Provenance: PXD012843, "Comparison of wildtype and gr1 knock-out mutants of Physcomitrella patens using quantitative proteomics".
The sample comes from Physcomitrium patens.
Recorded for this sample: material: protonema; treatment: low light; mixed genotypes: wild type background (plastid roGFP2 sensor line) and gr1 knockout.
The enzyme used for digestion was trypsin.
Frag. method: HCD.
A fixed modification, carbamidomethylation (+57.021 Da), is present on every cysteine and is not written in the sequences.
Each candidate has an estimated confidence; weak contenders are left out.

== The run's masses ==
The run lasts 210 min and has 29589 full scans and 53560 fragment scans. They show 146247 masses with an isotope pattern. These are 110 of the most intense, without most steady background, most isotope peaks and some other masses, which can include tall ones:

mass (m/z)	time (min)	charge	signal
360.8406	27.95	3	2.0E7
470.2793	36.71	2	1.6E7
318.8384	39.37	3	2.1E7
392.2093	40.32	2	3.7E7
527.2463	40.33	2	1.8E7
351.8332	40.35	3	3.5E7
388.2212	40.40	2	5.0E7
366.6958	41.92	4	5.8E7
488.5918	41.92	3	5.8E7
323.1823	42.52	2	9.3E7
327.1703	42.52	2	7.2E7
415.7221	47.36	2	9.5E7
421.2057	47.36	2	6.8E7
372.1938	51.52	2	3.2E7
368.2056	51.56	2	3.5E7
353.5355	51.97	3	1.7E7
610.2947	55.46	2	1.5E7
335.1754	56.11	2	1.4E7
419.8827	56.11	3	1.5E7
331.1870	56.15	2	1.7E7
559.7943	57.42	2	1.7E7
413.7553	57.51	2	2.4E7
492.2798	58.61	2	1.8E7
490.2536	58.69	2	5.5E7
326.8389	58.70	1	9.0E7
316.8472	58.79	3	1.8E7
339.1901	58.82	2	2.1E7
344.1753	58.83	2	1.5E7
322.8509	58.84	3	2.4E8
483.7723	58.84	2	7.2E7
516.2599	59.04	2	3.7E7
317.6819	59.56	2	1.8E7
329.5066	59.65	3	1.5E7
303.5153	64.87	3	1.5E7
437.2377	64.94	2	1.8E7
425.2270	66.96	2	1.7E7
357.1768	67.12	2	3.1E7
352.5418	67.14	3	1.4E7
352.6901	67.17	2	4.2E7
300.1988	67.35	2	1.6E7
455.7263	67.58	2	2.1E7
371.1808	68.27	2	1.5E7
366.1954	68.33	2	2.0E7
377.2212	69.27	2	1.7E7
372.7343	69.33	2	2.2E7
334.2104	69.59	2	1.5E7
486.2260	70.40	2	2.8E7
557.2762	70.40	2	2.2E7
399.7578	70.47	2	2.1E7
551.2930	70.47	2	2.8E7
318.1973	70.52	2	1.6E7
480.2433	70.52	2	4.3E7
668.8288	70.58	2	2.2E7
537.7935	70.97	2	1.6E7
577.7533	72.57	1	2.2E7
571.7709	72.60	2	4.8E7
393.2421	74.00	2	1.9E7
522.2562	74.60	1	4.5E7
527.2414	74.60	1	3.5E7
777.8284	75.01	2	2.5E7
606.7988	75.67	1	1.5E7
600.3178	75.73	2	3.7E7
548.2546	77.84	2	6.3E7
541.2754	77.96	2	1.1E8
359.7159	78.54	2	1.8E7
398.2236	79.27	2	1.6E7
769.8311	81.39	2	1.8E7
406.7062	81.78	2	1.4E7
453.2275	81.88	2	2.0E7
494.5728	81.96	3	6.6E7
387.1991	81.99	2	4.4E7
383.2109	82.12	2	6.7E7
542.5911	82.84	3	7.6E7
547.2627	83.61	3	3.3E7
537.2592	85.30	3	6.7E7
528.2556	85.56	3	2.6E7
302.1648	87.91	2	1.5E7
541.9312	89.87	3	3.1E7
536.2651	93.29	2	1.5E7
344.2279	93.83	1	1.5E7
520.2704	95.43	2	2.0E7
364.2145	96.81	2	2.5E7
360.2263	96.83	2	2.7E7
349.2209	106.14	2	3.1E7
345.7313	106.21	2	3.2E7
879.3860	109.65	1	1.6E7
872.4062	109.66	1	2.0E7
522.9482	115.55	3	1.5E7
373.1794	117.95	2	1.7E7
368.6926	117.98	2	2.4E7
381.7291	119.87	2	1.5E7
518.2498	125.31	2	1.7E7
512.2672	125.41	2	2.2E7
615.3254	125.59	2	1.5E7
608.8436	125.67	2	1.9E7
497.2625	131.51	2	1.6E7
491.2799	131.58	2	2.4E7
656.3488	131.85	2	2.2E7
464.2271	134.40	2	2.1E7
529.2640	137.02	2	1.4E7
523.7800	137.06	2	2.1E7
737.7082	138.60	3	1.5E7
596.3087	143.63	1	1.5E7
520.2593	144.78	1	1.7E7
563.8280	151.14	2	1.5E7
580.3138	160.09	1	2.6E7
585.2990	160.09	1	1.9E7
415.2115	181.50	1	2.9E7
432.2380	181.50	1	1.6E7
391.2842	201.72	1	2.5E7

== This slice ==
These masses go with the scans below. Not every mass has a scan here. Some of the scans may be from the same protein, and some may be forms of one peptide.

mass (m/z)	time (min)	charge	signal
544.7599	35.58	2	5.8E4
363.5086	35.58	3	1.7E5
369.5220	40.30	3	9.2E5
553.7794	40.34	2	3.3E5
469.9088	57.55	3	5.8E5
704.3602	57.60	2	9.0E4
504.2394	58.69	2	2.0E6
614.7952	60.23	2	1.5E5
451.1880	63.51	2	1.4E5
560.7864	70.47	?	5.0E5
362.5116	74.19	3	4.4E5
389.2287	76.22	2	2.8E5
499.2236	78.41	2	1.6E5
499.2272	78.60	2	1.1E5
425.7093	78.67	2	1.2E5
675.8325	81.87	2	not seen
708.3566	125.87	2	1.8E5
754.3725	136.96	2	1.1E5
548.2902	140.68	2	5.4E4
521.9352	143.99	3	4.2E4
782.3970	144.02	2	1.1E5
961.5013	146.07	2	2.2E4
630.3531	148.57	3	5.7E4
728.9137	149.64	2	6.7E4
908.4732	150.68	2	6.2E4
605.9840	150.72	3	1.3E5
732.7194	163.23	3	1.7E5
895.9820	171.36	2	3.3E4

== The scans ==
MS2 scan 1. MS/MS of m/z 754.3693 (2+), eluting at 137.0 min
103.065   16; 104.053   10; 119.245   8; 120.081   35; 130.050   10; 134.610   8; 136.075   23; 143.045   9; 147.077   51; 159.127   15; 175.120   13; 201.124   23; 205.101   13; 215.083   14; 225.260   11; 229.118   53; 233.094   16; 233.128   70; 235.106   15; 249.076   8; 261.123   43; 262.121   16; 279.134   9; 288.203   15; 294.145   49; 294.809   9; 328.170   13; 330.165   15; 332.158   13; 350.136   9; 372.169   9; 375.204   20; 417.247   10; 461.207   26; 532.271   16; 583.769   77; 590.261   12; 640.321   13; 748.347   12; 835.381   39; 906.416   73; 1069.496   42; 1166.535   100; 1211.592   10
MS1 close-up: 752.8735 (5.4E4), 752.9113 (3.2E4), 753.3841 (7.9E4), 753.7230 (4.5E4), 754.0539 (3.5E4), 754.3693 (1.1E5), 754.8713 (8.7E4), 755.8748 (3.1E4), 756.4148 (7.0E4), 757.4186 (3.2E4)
Possible identities:
1. IDIPYASSEDELR (confidence 99%)
Annotated peaks: y10 = 1166.54 | y10 2+ = 583.77 | y8 = 906.42 | internal PY-CO = 233.13 | b2 = 229.12 | internal PY = 261.12 | y7 = 835.38 | a2 = 201.12 | imm. Y = 136.08 | y4 = 532.27 | internal YA = 235.11 | y2 = 288.20 | internal PYA = 332.16 | y1 = 175.12 | y6 = 748.35 | y3 = 417.25

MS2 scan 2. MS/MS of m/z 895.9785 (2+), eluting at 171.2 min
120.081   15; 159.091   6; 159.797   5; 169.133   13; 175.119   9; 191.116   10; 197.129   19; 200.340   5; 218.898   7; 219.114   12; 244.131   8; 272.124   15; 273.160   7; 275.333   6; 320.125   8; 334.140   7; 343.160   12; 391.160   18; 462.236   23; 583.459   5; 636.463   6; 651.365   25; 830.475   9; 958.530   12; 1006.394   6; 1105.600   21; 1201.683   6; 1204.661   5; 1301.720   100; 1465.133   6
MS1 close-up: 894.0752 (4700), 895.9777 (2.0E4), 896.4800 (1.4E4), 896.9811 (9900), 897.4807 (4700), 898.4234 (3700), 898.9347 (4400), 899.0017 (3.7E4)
Possible identities:
1. AFDGVPVFQSDNLILR (confidence 99%)
Annotated peaks: y11 = 1301.72 | y11 2+ = 651.37 | internal VFQS = 462.24 | y9 = 1105.60 | internal VP = 197.13 | b4 = 391.16 | internal DGV = 272.12 | imm. F = 120.08 | internal VP-CO = 169.13 | internal DNL = 343.16 | y8 = 958.53 | b2 = 219.11 | a2 = 191.12 | y7 = 830.48 | y1 = 175.12 | internal FDG = 320.13 | b3 = 334.14 | y10 = 1204.66

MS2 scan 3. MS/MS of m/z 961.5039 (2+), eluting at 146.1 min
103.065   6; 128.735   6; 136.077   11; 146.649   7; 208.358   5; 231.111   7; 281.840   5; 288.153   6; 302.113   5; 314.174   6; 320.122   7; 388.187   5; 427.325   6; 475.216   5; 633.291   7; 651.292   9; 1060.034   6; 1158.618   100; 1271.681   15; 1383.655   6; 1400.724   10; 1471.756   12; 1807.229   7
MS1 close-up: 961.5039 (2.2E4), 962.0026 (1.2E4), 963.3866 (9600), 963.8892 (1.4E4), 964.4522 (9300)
Possible identities:
1. YSSLAELPEGSVVGSASLR (confidence 60%)
Annotated peaks: y13 = 1271.68 | y15 = 1471.76 | imm. Y = 136.08 | y14 = 1400.72 | b6 = 651.29 | b3-H2O = 320.12 | internal SSL = 288.15

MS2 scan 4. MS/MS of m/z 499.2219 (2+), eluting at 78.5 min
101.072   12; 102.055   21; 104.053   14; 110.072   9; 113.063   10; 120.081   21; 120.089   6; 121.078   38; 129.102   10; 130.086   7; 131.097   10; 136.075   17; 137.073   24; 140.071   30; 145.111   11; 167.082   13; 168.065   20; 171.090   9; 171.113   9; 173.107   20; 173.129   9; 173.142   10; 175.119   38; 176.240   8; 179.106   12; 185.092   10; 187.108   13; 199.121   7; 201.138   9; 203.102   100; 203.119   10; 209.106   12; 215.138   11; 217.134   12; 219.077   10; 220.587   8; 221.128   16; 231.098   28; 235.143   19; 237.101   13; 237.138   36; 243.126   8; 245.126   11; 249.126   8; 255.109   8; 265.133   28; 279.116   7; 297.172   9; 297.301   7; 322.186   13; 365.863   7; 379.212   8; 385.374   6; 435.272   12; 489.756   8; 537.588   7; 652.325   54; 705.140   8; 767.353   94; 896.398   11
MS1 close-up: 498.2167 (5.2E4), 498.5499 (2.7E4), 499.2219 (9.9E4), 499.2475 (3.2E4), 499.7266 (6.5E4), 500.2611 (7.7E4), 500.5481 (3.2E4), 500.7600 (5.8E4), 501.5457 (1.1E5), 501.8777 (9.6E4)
Possible identities:
1. TEDGCLFR (confidence 90%)
Annotated peaks: a2 = 203.10 | y6 = 767.35 | y5 = 652.33 | y1 = 175.12 | b2 = 231.10 | imm. E = 102.06 | imm. F = 120.08 | y2 = 322.19 | y3 = 435.27 | y7 = 896.40

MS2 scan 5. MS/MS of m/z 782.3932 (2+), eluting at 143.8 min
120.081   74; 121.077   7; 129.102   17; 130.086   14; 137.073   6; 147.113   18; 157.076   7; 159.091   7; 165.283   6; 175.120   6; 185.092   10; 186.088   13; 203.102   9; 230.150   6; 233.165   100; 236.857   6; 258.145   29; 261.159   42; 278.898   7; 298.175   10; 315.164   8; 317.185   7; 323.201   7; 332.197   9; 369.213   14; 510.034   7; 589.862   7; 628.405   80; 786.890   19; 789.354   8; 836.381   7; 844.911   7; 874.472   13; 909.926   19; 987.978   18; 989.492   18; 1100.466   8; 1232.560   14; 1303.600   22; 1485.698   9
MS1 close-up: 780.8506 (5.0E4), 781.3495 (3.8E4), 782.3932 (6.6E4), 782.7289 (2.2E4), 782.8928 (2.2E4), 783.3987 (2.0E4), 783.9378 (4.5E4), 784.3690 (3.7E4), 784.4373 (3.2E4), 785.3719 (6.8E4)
Possible identities:
1. FIANEDMDPGTLIK (confidence 90%)
Annotated peaks: a2 = 233.17 | y6 = 628.41 | imm. F = 120.08 | b2 = 261.16 | y12 = 1303.60 | y9 = 989.49 | y1 = 147.11 | y1-H2O = 129.10 | y11 = 1232.56 | internal PGTL = 369.21 | y1-NH3 = 130.09 | y8 = 874.47 | internal AN = 186.09 | b3 = 332.20

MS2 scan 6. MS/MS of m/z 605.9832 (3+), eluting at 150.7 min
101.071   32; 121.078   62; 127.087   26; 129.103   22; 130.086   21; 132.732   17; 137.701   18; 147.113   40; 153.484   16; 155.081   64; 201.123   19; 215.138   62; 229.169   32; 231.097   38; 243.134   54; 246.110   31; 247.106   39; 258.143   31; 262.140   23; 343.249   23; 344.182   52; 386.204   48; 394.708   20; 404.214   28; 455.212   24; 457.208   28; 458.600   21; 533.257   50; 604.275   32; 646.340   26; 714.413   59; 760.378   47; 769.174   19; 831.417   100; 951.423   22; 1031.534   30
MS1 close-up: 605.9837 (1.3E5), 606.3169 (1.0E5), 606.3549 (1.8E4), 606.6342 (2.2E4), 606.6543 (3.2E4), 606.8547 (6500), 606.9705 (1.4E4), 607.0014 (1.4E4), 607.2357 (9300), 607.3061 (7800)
Possible identities:
1. IETELAQSLANLEEQK (confidence 99%)
Annotated peaks: y7 = 831.42 | a2 = 215.14 | b2 = 243.13 | b3 = 344.18 | y4 = 533.26 | y3-H2O = 386.20 | y6 = 760.38 | y1 = 147.11 | internal ET = 231.10 | imm. Q = 101.07 | y2-NH3 = 258.14 | y9 = 1031.53 | y3 = 404.21 | y5 = 646.34 | b4-H2O = 455.21 | y1-H2O = 129.10 | y1-NH3 = 130.09 | internal SL = 201.12

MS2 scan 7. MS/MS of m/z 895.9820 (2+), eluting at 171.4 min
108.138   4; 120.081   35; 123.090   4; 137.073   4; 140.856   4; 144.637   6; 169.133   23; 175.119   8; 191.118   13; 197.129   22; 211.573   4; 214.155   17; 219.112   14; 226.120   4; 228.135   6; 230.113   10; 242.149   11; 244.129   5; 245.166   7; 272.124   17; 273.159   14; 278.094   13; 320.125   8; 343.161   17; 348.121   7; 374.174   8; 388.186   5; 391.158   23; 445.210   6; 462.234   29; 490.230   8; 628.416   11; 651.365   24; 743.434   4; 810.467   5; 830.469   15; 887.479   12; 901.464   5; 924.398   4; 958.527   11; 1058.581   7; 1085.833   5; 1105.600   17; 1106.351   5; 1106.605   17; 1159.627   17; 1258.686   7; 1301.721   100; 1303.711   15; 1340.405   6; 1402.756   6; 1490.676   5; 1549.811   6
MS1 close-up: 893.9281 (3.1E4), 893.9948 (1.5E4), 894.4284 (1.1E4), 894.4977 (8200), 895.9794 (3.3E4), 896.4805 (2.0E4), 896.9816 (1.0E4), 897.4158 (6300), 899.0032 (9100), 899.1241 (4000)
The same precursor as scan 2 and at about the same time. The peaks in common include that scan's b2, b4, y1, y7, y8, y9, y11 and y11 2+.
Possible identities:
1. AFDGVPVFQSDNLILR (confidence 90%)
Annotated peaks: y11 = 1301.72 | imm. F = 120.08 | a5 = 462.23 | y11 2+ = 651.37 | internal VP-CO = 169.13 | b4 = 391.16 | internal VP = 197.13 | internal DNL = 343.16 | y9 isotope = 1106.61 | internal DGV = 272.12 | y9 = 1105.60 | y7 = 830.47 | b2 = 219.11 | a2 = 191.12 | y8 = 958.53 | y5 = 628.42 | y1 = 175.12 | b5 = 490.23 | internal FDG = 320.13 | internal NL = 228.14 | y6 = 743.43

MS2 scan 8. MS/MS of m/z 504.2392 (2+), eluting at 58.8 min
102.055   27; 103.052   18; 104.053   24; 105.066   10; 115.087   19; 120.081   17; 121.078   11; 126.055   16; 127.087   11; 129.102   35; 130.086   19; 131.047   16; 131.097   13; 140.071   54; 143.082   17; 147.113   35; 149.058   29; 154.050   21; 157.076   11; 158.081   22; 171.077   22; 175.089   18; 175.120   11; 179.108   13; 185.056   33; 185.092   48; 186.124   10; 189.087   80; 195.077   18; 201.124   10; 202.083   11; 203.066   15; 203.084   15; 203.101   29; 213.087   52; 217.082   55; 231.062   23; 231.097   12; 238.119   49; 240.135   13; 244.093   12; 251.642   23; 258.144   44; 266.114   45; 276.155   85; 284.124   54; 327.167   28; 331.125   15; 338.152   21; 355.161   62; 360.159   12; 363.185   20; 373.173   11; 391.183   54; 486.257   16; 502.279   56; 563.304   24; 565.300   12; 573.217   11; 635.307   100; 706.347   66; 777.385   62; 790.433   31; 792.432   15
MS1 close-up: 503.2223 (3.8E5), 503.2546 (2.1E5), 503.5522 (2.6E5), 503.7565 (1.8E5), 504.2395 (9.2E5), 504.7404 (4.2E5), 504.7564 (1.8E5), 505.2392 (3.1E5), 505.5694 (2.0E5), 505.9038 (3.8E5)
Possible identities:
1. ETAAMLDEK (confidence 99%)
Annotated peaks: y5 = 635.31 | y2 = 276.16 | y6 = 706.35 | y7 = 777.39 | b4-H2O = 355.16 | b3-H2O = 284.12 | y3 = 391.18 | b2-H2O = 213.09 | y2-H2O = 258.14 | y1 = 147.11 | y1-H2O = 129.10 | a2 = 203.10 | a1 = 102.06 | imm. M = 104.05 | internal AA-CO = 115.09 | y1-NH3 = 130.09 | internal AM-CO = 175.09 | internal AA = 143.08 | y4-H2O = 486.26 | internal AM = 203.08 | internal MLD = 360.16 | b2 = 231.10 | b4 = 373.17

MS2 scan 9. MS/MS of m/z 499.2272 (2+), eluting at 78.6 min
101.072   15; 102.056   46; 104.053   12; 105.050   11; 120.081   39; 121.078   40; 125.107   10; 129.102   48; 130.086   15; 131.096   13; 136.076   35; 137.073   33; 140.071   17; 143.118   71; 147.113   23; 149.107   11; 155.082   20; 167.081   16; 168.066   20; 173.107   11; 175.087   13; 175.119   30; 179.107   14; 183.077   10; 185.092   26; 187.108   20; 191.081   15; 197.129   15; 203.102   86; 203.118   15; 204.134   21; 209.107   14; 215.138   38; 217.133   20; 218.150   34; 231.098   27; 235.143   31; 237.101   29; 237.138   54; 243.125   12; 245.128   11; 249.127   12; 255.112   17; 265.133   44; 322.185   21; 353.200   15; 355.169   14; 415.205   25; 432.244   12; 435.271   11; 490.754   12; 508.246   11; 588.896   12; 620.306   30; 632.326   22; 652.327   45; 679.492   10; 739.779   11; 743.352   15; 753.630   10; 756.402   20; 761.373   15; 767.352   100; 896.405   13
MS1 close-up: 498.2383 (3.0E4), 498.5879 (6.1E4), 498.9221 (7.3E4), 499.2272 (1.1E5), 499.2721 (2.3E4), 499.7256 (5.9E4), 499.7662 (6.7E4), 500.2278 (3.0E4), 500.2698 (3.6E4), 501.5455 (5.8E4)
Same precursor as scan 4 and at about the same time. Recurring here: that scan's b2, y1, y2, y3, y5, y6 and y7.
Possible identities:
1. TEDGCLFR (confidence 99%)
Annotated peaks: y6 = 767.35 | a2 = 203.10 | imm. E = 102.06 | y5 = 652.33 | imm. F = 120.08 | y1 = 175.12 | b2 = 231.10 | y2 = 322.19 | y7 = 896.41 | y3 = 435.27
Probable co-eluting peptide: FKDTAGIEAEDVAK, charge 3, m/z 498.59; its peaks: y1 = 147.11 | y2 = 218.15 | y4 = 432.24 | b6 = 620.31 | y6 = 632.33 | y7 = 761.37

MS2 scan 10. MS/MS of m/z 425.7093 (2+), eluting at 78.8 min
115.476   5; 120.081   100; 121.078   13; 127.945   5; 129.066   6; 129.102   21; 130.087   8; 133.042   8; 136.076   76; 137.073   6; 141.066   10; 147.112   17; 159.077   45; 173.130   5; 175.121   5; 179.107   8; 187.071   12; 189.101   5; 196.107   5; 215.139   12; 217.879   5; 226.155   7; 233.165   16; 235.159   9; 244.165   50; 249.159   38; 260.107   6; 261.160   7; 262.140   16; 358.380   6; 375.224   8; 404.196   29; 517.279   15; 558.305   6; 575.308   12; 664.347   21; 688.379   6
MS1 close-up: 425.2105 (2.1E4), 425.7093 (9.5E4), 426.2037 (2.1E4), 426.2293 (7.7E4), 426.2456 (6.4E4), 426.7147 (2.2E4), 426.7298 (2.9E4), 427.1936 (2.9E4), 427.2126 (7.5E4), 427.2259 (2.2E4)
Possible identities:
1. DAFICPK (confidence 99%)
Annotated peaks: imm. F = 120.08 | y2 = 244.17 | a2 = 159.08 | y3 = 404.20 | y5 = 664.35 | y1-H2O = 129.10 | y1 = 147.11 | internal FI-CO = 233.17 | y4 = 517.28 | b2 = 187.07 | y1-NH3 = 130.09 | imm. C(cam) = 133.04 | y2-H2O = 226.16 | internal FI = 261.16

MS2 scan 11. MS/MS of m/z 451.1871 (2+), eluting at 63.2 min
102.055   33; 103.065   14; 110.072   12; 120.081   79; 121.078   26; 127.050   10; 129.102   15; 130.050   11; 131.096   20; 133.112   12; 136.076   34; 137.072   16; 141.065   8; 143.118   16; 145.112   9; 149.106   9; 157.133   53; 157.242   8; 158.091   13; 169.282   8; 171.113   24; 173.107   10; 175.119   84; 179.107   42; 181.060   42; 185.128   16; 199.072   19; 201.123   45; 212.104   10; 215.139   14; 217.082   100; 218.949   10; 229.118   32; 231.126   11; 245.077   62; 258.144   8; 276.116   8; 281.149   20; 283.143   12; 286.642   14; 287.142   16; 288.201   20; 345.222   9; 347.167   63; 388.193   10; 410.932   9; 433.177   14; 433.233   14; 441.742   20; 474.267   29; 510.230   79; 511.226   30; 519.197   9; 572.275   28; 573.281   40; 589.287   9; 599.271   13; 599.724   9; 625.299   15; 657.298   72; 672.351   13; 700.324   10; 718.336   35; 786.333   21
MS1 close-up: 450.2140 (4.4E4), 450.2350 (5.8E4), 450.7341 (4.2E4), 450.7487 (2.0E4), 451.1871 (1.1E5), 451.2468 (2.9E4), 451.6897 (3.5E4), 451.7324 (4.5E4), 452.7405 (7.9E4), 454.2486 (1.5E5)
Possible identities:
1. DEFYGDR (confidence 98%)
Annotated peaks: a2 = 217.08 | y1 = 175.12 | imm. F = 120.08 | y4 = 510.23 | y5 = 657.30 | y3 = 347.17 | b2 = 245.08 | imm. Y = 136.08 | imm. E = 102.06 | y1-NH3 = 158.09

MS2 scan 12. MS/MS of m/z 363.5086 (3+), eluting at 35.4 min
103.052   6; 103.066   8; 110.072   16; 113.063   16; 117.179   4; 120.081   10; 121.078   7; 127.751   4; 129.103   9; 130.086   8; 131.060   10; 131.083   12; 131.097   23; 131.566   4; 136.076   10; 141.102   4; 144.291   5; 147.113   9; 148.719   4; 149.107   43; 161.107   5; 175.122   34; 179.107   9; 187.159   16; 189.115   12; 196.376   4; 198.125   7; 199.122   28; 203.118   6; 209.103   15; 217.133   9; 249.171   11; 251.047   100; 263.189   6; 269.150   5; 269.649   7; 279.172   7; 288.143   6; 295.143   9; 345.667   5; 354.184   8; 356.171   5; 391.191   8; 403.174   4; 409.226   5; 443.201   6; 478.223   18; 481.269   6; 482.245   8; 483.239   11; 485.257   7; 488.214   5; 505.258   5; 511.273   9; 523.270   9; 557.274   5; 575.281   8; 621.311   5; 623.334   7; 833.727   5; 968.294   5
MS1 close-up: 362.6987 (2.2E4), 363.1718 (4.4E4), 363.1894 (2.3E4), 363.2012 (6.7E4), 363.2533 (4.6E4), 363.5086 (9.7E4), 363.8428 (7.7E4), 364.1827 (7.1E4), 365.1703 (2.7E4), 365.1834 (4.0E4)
Possible identities:
1. AHFSAPSSER (confidence 99%)
Annotated peaks: y1 = 175.12 | y4 = 478.22 | imm. H = 110.07 | b2 = 209.10 | imm. F = 120.08 | y5 = 575.28 | y3 = 391.19 | y5 2+ = 288.14 | b4 = 443.20 | b3 = 356.17 | y5-H2O = 557.27

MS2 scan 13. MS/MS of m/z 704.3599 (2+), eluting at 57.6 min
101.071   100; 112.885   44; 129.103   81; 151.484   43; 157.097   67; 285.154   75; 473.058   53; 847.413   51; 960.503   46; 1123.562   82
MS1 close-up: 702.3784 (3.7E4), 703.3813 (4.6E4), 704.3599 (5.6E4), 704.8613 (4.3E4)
Possible identities:
1. GVQYLDQEEAKK (confidence 90%)
Annotated peaks: imm. Q = 101.07 | y9 = 1123.56 | a2 = 129.10 | b3 = 285.15 | b2 = 157.10 | y7 = 847.41 | y8 = 960.50

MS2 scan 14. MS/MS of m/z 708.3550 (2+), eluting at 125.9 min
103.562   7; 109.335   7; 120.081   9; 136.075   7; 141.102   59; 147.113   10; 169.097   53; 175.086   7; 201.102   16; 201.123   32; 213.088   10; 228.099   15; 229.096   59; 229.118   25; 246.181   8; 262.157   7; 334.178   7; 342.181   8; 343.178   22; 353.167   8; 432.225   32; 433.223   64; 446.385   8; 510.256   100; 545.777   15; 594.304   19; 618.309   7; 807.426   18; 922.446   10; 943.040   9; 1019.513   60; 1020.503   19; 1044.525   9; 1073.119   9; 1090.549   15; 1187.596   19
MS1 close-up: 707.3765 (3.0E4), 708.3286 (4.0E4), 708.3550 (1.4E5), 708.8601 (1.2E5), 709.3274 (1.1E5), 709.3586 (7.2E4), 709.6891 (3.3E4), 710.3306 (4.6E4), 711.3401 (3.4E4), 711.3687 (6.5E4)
Possible identities:
1. VEPAPDAEDFVVK (confidence 99%)
Annotated peaks: y9 2+ = 510.26 | y9 = 1019.51 | internal PA-CO = 141.10 | internal PA = 169.10 | a2 = 201.12 | b2 = 229.12 | y11 2+ = 594.30 | y11 = 1187.60 | y7 = 807.43 | y10 = 1090.55 | y10 2+ = 545.78 | y8 = 922.45 | y1 = 147.11 | internal PD = 213.09 | imm. F = 120.08 | y2 = 246.18

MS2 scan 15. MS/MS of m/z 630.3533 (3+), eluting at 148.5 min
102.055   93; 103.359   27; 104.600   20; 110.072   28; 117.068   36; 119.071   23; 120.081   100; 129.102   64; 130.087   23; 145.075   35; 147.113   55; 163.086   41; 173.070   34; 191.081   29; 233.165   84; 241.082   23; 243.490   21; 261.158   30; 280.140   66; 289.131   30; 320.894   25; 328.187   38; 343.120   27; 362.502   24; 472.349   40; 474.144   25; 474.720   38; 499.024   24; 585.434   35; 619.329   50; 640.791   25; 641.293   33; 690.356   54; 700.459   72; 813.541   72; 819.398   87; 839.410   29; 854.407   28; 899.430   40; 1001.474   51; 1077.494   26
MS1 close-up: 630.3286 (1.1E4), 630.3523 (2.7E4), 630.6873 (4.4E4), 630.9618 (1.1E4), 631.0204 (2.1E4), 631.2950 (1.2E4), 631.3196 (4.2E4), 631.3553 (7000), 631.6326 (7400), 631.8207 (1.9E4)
Possible identities:
1. AAHPELAEEGALDIVIIK (confidence 99%)
Annotated peaks: imm. E = 102.06 | b8 = 819.40 | y6 = 700.46 | y7 = 813.54 | b3 = 280.14 | y1-H2O = 129.10 | y1 = 147.11 | b7 = 690.36 | y4 = 472.35 | b9 2+ = 474.72 | internal DIV = 328.19 | y5 = 585.43 | imm. H = 110.07 | y1-NH3 = 130.09

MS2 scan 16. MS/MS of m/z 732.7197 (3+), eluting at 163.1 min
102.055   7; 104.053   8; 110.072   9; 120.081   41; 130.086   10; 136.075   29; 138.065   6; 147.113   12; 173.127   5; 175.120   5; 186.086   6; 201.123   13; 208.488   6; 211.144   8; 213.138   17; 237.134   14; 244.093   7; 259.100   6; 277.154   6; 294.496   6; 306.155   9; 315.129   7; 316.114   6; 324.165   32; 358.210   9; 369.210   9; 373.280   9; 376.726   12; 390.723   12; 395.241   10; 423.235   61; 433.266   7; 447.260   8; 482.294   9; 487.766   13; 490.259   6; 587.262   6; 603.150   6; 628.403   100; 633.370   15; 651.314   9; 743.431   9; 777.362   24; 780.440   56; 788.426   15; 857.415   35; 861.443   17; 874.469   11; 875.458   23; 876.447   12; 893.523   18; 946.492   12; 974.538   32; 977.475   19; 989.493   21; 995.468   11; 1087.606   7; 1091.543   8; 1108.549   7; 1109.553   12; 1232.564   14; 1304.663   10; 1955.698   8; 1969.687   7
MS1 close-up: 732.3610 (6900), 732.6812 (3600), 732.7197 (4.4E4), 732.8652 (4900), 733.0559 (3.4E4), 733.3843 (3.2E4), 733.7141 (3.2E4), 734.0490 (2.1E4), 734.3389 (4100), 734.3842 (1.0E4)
Against scan 5, the neutral mass is about 632.37 Da heavier. Recurring here: scan 5's y1, y6, y8 and y9. Shifted by that mass: that scan's b2 to 893.52 (b8 here).
Possible identities:
1. SVHVPLFIANEDMDPGTLIK (confidence 99%)
Annotated peaks: y6 = 628.40 | b4 = 423.24 | b7 = 780.44 | imm. F = 120.08 | b3 = 324.17 | y9 = 989.49 | b8 = 893.52 | b6 = 633.37 | internal VH = 237.13 | y1 = 147.11 | b7 2+ = 390.72 | y8 = 874.47 | a4 = 395.24 | b12-H2O = 1304.66 | y1-NH3 = 130.09 | y7 = 743.43 | internal PGTLI = 482.29 | y3 = 373.28 | internal PLF = 358.21 | imm. H = 110.07 | b3-H2O = 306.16 | internal PL = 211.14 | b8 2+ = 447.26 | imm. M = 104.05 | internal NE = 244.09 | imm. E = 102.06 | internal ANE = 315.13 | internal AN = 186.09

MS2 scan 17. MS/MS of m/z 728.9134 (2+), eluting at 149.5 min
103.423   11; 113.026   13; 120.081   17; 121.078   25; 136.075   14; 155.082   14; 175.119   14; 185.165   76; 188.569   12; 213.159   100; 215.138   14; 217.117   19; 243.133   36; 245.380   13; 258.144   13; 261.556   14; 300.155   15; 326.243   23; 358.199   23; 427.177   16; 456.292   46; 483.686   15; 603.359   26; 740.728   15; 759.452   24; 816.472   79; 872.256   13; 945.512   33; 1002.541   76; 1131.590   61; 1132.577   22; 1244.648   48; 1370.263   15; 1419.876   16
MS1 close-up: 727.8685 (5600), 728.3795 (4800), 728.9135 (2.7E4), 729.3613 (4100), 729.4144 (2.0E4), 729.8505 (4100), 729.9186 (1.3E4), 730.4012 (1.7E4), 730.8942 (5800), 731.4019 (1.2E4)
Possible identities:
1. LVIEGEGGVFPIAR (confidence 99%)
Annotated peaks: b2 = 213.16 | y8 = 816.47 | y10 = 1002.54 | a2 = 185.17 | y4 = 456.29 | internal IE = 243.13 | y9 = 945.51 | y5 = 603.36 | y7 = 759.45 | b3 = 326.24 | imm. F = 120.08 | internal IEG = 300.16 | y1 = 175.12 | internal IE-CO = 215.14

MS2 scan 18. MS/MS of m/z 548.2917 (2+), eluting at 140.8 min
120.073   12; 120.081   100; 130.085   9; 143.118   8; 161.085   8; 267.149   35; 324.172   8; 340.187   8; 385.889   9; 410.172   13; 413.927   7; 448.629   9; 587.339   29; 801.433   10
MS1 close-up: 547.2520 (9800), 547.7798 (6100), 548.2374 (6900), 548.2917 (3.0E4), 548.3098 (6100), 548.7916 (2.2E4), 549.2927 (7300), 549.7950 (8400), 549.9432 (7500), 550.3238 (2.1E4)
Possible identities:
1. FFDVPLETK (confidence 90%)
Annotated peaks: imm. F = 120.08 | a2 = 267.15 | y5 = 587.34 | b3 = 410.17 | y7 = 801.43 | y1-NH3 = 130.09 | internal PLE = 340.19

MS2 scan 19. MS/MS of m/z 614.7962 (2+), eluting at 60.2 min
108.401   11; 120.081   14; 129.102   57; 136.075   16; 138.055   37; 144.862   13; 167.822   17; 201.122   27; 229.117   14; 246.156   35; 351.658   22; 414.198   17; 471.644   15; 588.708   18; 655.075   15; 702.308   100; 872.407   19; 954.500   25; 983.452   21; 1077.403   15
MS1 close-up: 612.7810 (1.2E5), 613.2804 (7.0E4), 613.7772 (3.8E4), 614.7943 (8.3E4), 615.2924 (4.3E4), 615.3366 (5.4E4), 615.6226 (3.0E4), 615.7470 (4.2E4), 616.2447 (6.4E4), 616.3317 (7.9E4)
Possible identities:
1. VEQGIPEDDAR (confidence 99%)
Annotated peaks: y6 = 702.31 | y2 = 246.16 | a2 = 201.12 | y6 2+ = 351.66 | y9-NH3 = 983.45 | y8 = 872.41 | b4 = 414.20 | b2 = 229.12

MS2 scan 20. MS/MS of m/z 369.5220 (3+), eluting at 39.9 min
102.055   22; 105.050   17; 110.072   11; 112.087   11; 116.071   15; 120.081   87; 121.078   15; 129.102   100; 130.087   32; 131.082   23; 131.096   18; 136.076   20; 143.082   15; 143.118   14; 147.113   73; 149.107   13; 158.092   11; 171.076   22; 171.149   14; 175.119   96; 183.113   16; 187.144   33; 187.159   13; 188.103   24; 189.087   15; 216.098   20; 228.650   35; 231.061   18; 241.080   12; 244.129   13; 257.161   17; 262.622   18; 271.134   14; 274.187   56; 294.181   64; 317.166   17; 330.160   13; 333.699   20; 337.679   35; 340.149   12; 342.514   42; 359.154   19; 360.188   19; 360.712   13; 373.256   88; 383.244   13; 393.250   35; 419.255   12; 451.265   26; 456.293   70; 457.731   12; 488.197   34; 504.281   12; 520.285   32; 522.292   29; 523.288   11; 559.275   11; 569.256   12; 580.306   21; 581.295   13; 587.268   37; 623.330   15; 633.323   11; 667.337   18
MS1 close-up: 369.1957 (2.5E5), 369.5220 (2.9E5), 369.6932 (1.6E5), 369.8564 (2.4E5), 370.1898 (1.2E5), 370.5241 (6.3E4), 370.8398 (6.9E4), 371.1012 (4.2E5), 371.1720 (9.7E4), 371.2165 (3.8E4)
Possible identities:
1. KDDEVM[Oxidation]VVR (confidence 99%)
Annotated peaks: y1 = 175.12 | y3 = 373.26 | y4-CH4SO = 456.29 | y2 = 274.19 | b5 = 587.27 | b4 = 488.20 | y4 = 520.29 | imm. E = 102.06 | b3-H2O 2+ = 171.08 | b3 = 359.15 | y2-NH3 = 257.16 | b2 = 244.13 | b5-H2O = 569.26 | a5 = 559.28 | imm. R-NH3 = 112.09 | y1-NH3 = 158.09

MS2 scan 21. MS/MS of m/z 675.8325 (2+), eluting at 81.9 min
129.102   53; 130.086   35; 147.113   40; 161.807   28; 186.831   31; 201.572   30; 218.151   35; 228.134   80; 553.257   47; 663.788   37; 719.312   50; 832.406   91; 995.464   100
Possible identities:
1. AGVQYLDQEEAK (confidence 99%)
Annotated peaks: y8 = 995.46 | y7 = 832.41 | b3 = 228.13 | y1-H2O = 129.10 | y6 = 719.31 | y9-H2O 2+ = 553.26 | y1 = 147.11 | y1-NH3 = 130.09 | y2 = 218.15

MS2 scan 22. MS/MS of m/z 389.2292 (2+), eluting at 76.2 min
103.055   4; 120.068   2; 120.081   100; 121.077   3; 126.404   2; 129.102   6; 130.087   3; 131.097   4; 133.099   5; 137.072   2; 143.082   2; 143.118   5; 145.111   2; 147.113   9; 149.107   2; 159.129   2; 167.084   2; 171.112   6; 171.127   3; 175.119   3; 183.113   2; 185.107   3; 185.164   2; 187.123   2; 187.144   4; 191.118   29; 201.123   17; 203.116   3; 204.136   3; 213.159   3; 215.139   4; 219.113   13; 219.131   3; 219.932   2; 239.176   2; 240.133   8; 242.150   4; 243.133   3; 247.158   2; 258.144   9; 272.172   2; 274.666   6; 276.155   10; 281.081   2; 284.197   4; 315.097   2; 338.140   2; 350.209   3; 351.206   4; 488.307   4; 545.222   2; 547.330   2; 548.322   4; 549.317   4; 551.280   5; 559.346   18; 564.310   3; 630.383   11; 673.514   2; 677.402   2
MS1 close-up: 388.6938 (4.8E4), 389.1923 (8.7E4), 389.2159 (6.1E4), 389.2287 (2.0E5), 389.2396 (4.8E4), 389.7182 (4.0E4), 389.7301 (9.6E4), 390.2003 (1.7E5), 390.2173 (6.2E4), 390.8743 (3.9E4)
Possible identities:
1. FAAVLEK (confidence 95%)
Annotated peaks: imm. F = 120.08 | a2 = 191.12 | y5 = 559.35 | b2 = 219.11 | y6 = 630.38 | y2 = 276.16 | y2-H2O = 258.14 | y1 = 147.11 | internal AV = 171.11 | y1-H2O = 129.10 | internal AV-CO = 143.12 | y4 = 488.31 | internal AAV = 242.15 | internal AVL = 284.20 | internal LE-CO = 215.14 | y1-NH3 = 130.09 | internal LE = 243.13 | internal VL = 213.16 | internal VL-CO = 185.16 | internal AA = 143.08

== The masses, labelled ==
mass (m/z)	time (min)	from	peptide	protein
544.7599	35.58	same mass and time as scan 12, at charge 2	AHFSAPSSER	KOW domain-containing protein (A0A2K1JYK7)
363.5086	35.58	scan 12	AHFSAPSSER	KOW domain-containing protein (A0A2K1JYK7)
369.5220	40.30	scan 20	KDDEVM[Oxidation]VVR	KOW domain-containing protein (A0A2K1JYK7)
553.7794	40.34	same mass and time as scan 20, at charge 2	KDDEVM[Oxidation]VVR	KOW domain-containing protein (A0A2K1JYK7)
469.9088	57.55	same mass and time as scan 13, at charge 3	GVQYLDQEEAKK	Rhodanese domain-containing protein (A0A2K1JYR4)
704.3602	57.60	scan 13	GVQYLDQEEAKK	Rhodanese domain-containing protein (A0A2K1JYR4)
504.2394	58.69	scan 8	ETAAMLDEK	ATP synthase subunit b', chloroplastic (A0A2K1KGT6)
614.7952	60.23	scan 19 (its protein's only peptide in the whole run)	VEQGIPEDDAR	H(+)-exporting diphosphatase (A0A2K1J3I5) (rests on one peptide)
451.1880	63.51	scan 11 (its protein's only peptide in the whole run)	DEFYGDR	VOC domain-containing protein (A9T8D9) (rests on one peptide)
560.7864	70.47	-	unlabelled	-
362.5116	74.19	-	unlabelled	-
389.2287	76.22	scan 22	FAAVLEK	3-phosphoshikimate 1-carboxyvinyltransferase (A0A7I4BZZ3)
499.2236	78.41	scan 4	TEDGCLFR	Porphobilinogen deaminase, chloroplastic (A0A2K1KK12)
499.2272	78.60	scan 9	TEDGCLFR	Porphobilinogen deaminase, chloroplastic (A0A2K1KK12)
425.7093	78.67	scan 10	DAFICPK	Porphobilinogen deaminase, chloroplastic (A0A2K1KK12)
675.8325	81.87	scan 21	AGVQYLDQEEAK	Rhodanese domain-containing protein (A0A2K1JYR4)
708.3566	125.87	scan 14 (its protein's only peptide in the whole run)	VEPAPDAEDFVVK	Single-stranded DNA binding protein Ssb-like OB fold domain-containing protein (A9T5G0) (rests on one peptide)
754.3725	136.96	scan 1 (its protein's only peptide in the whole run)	IDIPYASSEDELR	Uncharacterized protein (A9RHX4) (rests on one peptide)
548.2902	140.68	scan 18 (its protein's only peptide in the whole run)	FFDVPLETK	Fe2OG dioxygenase domain-containing protein (A0A2K1J306) (rests on one peptide)
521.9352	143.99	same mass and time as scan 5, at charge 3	FIANEDMDPGTLIK	Rhodanese domain-containing protein (A0A2K1JYR4)
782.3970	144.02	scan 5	FIANEDMDPGTLIK	Rhodanese domain-containing protein (A0A2K1JYR4)
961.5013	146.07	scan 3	YSSLAELPEGSVVGSASLR (uncertain)	Porphobilinogen deaminase, chloroplastic (A0A2K1KK12), if the peptide is right
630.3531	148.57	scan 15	AAHPELAEEGALDIVIIK	Porphobilinogen deaminase, chloroplastic (A0A2K1KK12)
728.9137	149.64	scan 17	LVIEGEGGVFPIAR	3-phosphoshikimate 1-carboxyvinyltransferase (A0A7I4BZZ3)
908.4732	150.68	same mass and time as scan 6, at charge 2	IETELAQSLANLEEQK	ATP synthase subunit b', chloroplastic (A0A2K1KGT6)
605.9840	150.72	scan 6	IETELAQSLANLEEQK	ATP synthase subunit b', chloroplastic (A0A2K1KGT6)
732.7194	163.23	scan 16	SVHVPLFIANEDMDPGTLIK	Rhodanese domain-containing protein (A0A2K1JYR4)
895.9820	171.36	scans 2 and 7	AFDGVPVFQSDNLILR	Protein TIC 22, chloroplastic (A9TPR1)

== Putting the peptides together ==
- Scans 4, 9, 10 and 15: 3 peptides of Porphobilinogen deaminase, chloroplastic (LOC112282646, A0A2K1KK12). These scans cover residues 116-133, 197-203 and 344-351 of its 398 residues. Scan 3 may belong here too.
- Scans 5, 13, 16 and 21: 4 peptides of Rhodanese domain-containing protein (LOC112288082, A0A2K1JYR4). These scans cover residues 82-94 and 120-139 of its 271 residues.
- Scans 6 and 8: 2 peptides of ATP synthase subunit b', chloroplastic (LOC112283476, A0A2K1KGT6). These scans cover residues 262-270 and 278-293 of its 320 residues.
- Scans 12 and 20: 2 peptides of KOW domain-containing protein (LOC112287319, A0A2K1JYK7). These scans cover residues 17-26 and 51-59 of its 147 residues.
- Scans 17 and 22: 2 peptides of 3-phosphoshikimate 1-carboxyvinyltransferase (LOC112273460, A0A7I4BZZ3). These scans cover residues 153-166 and 376-382 of its 534 residues.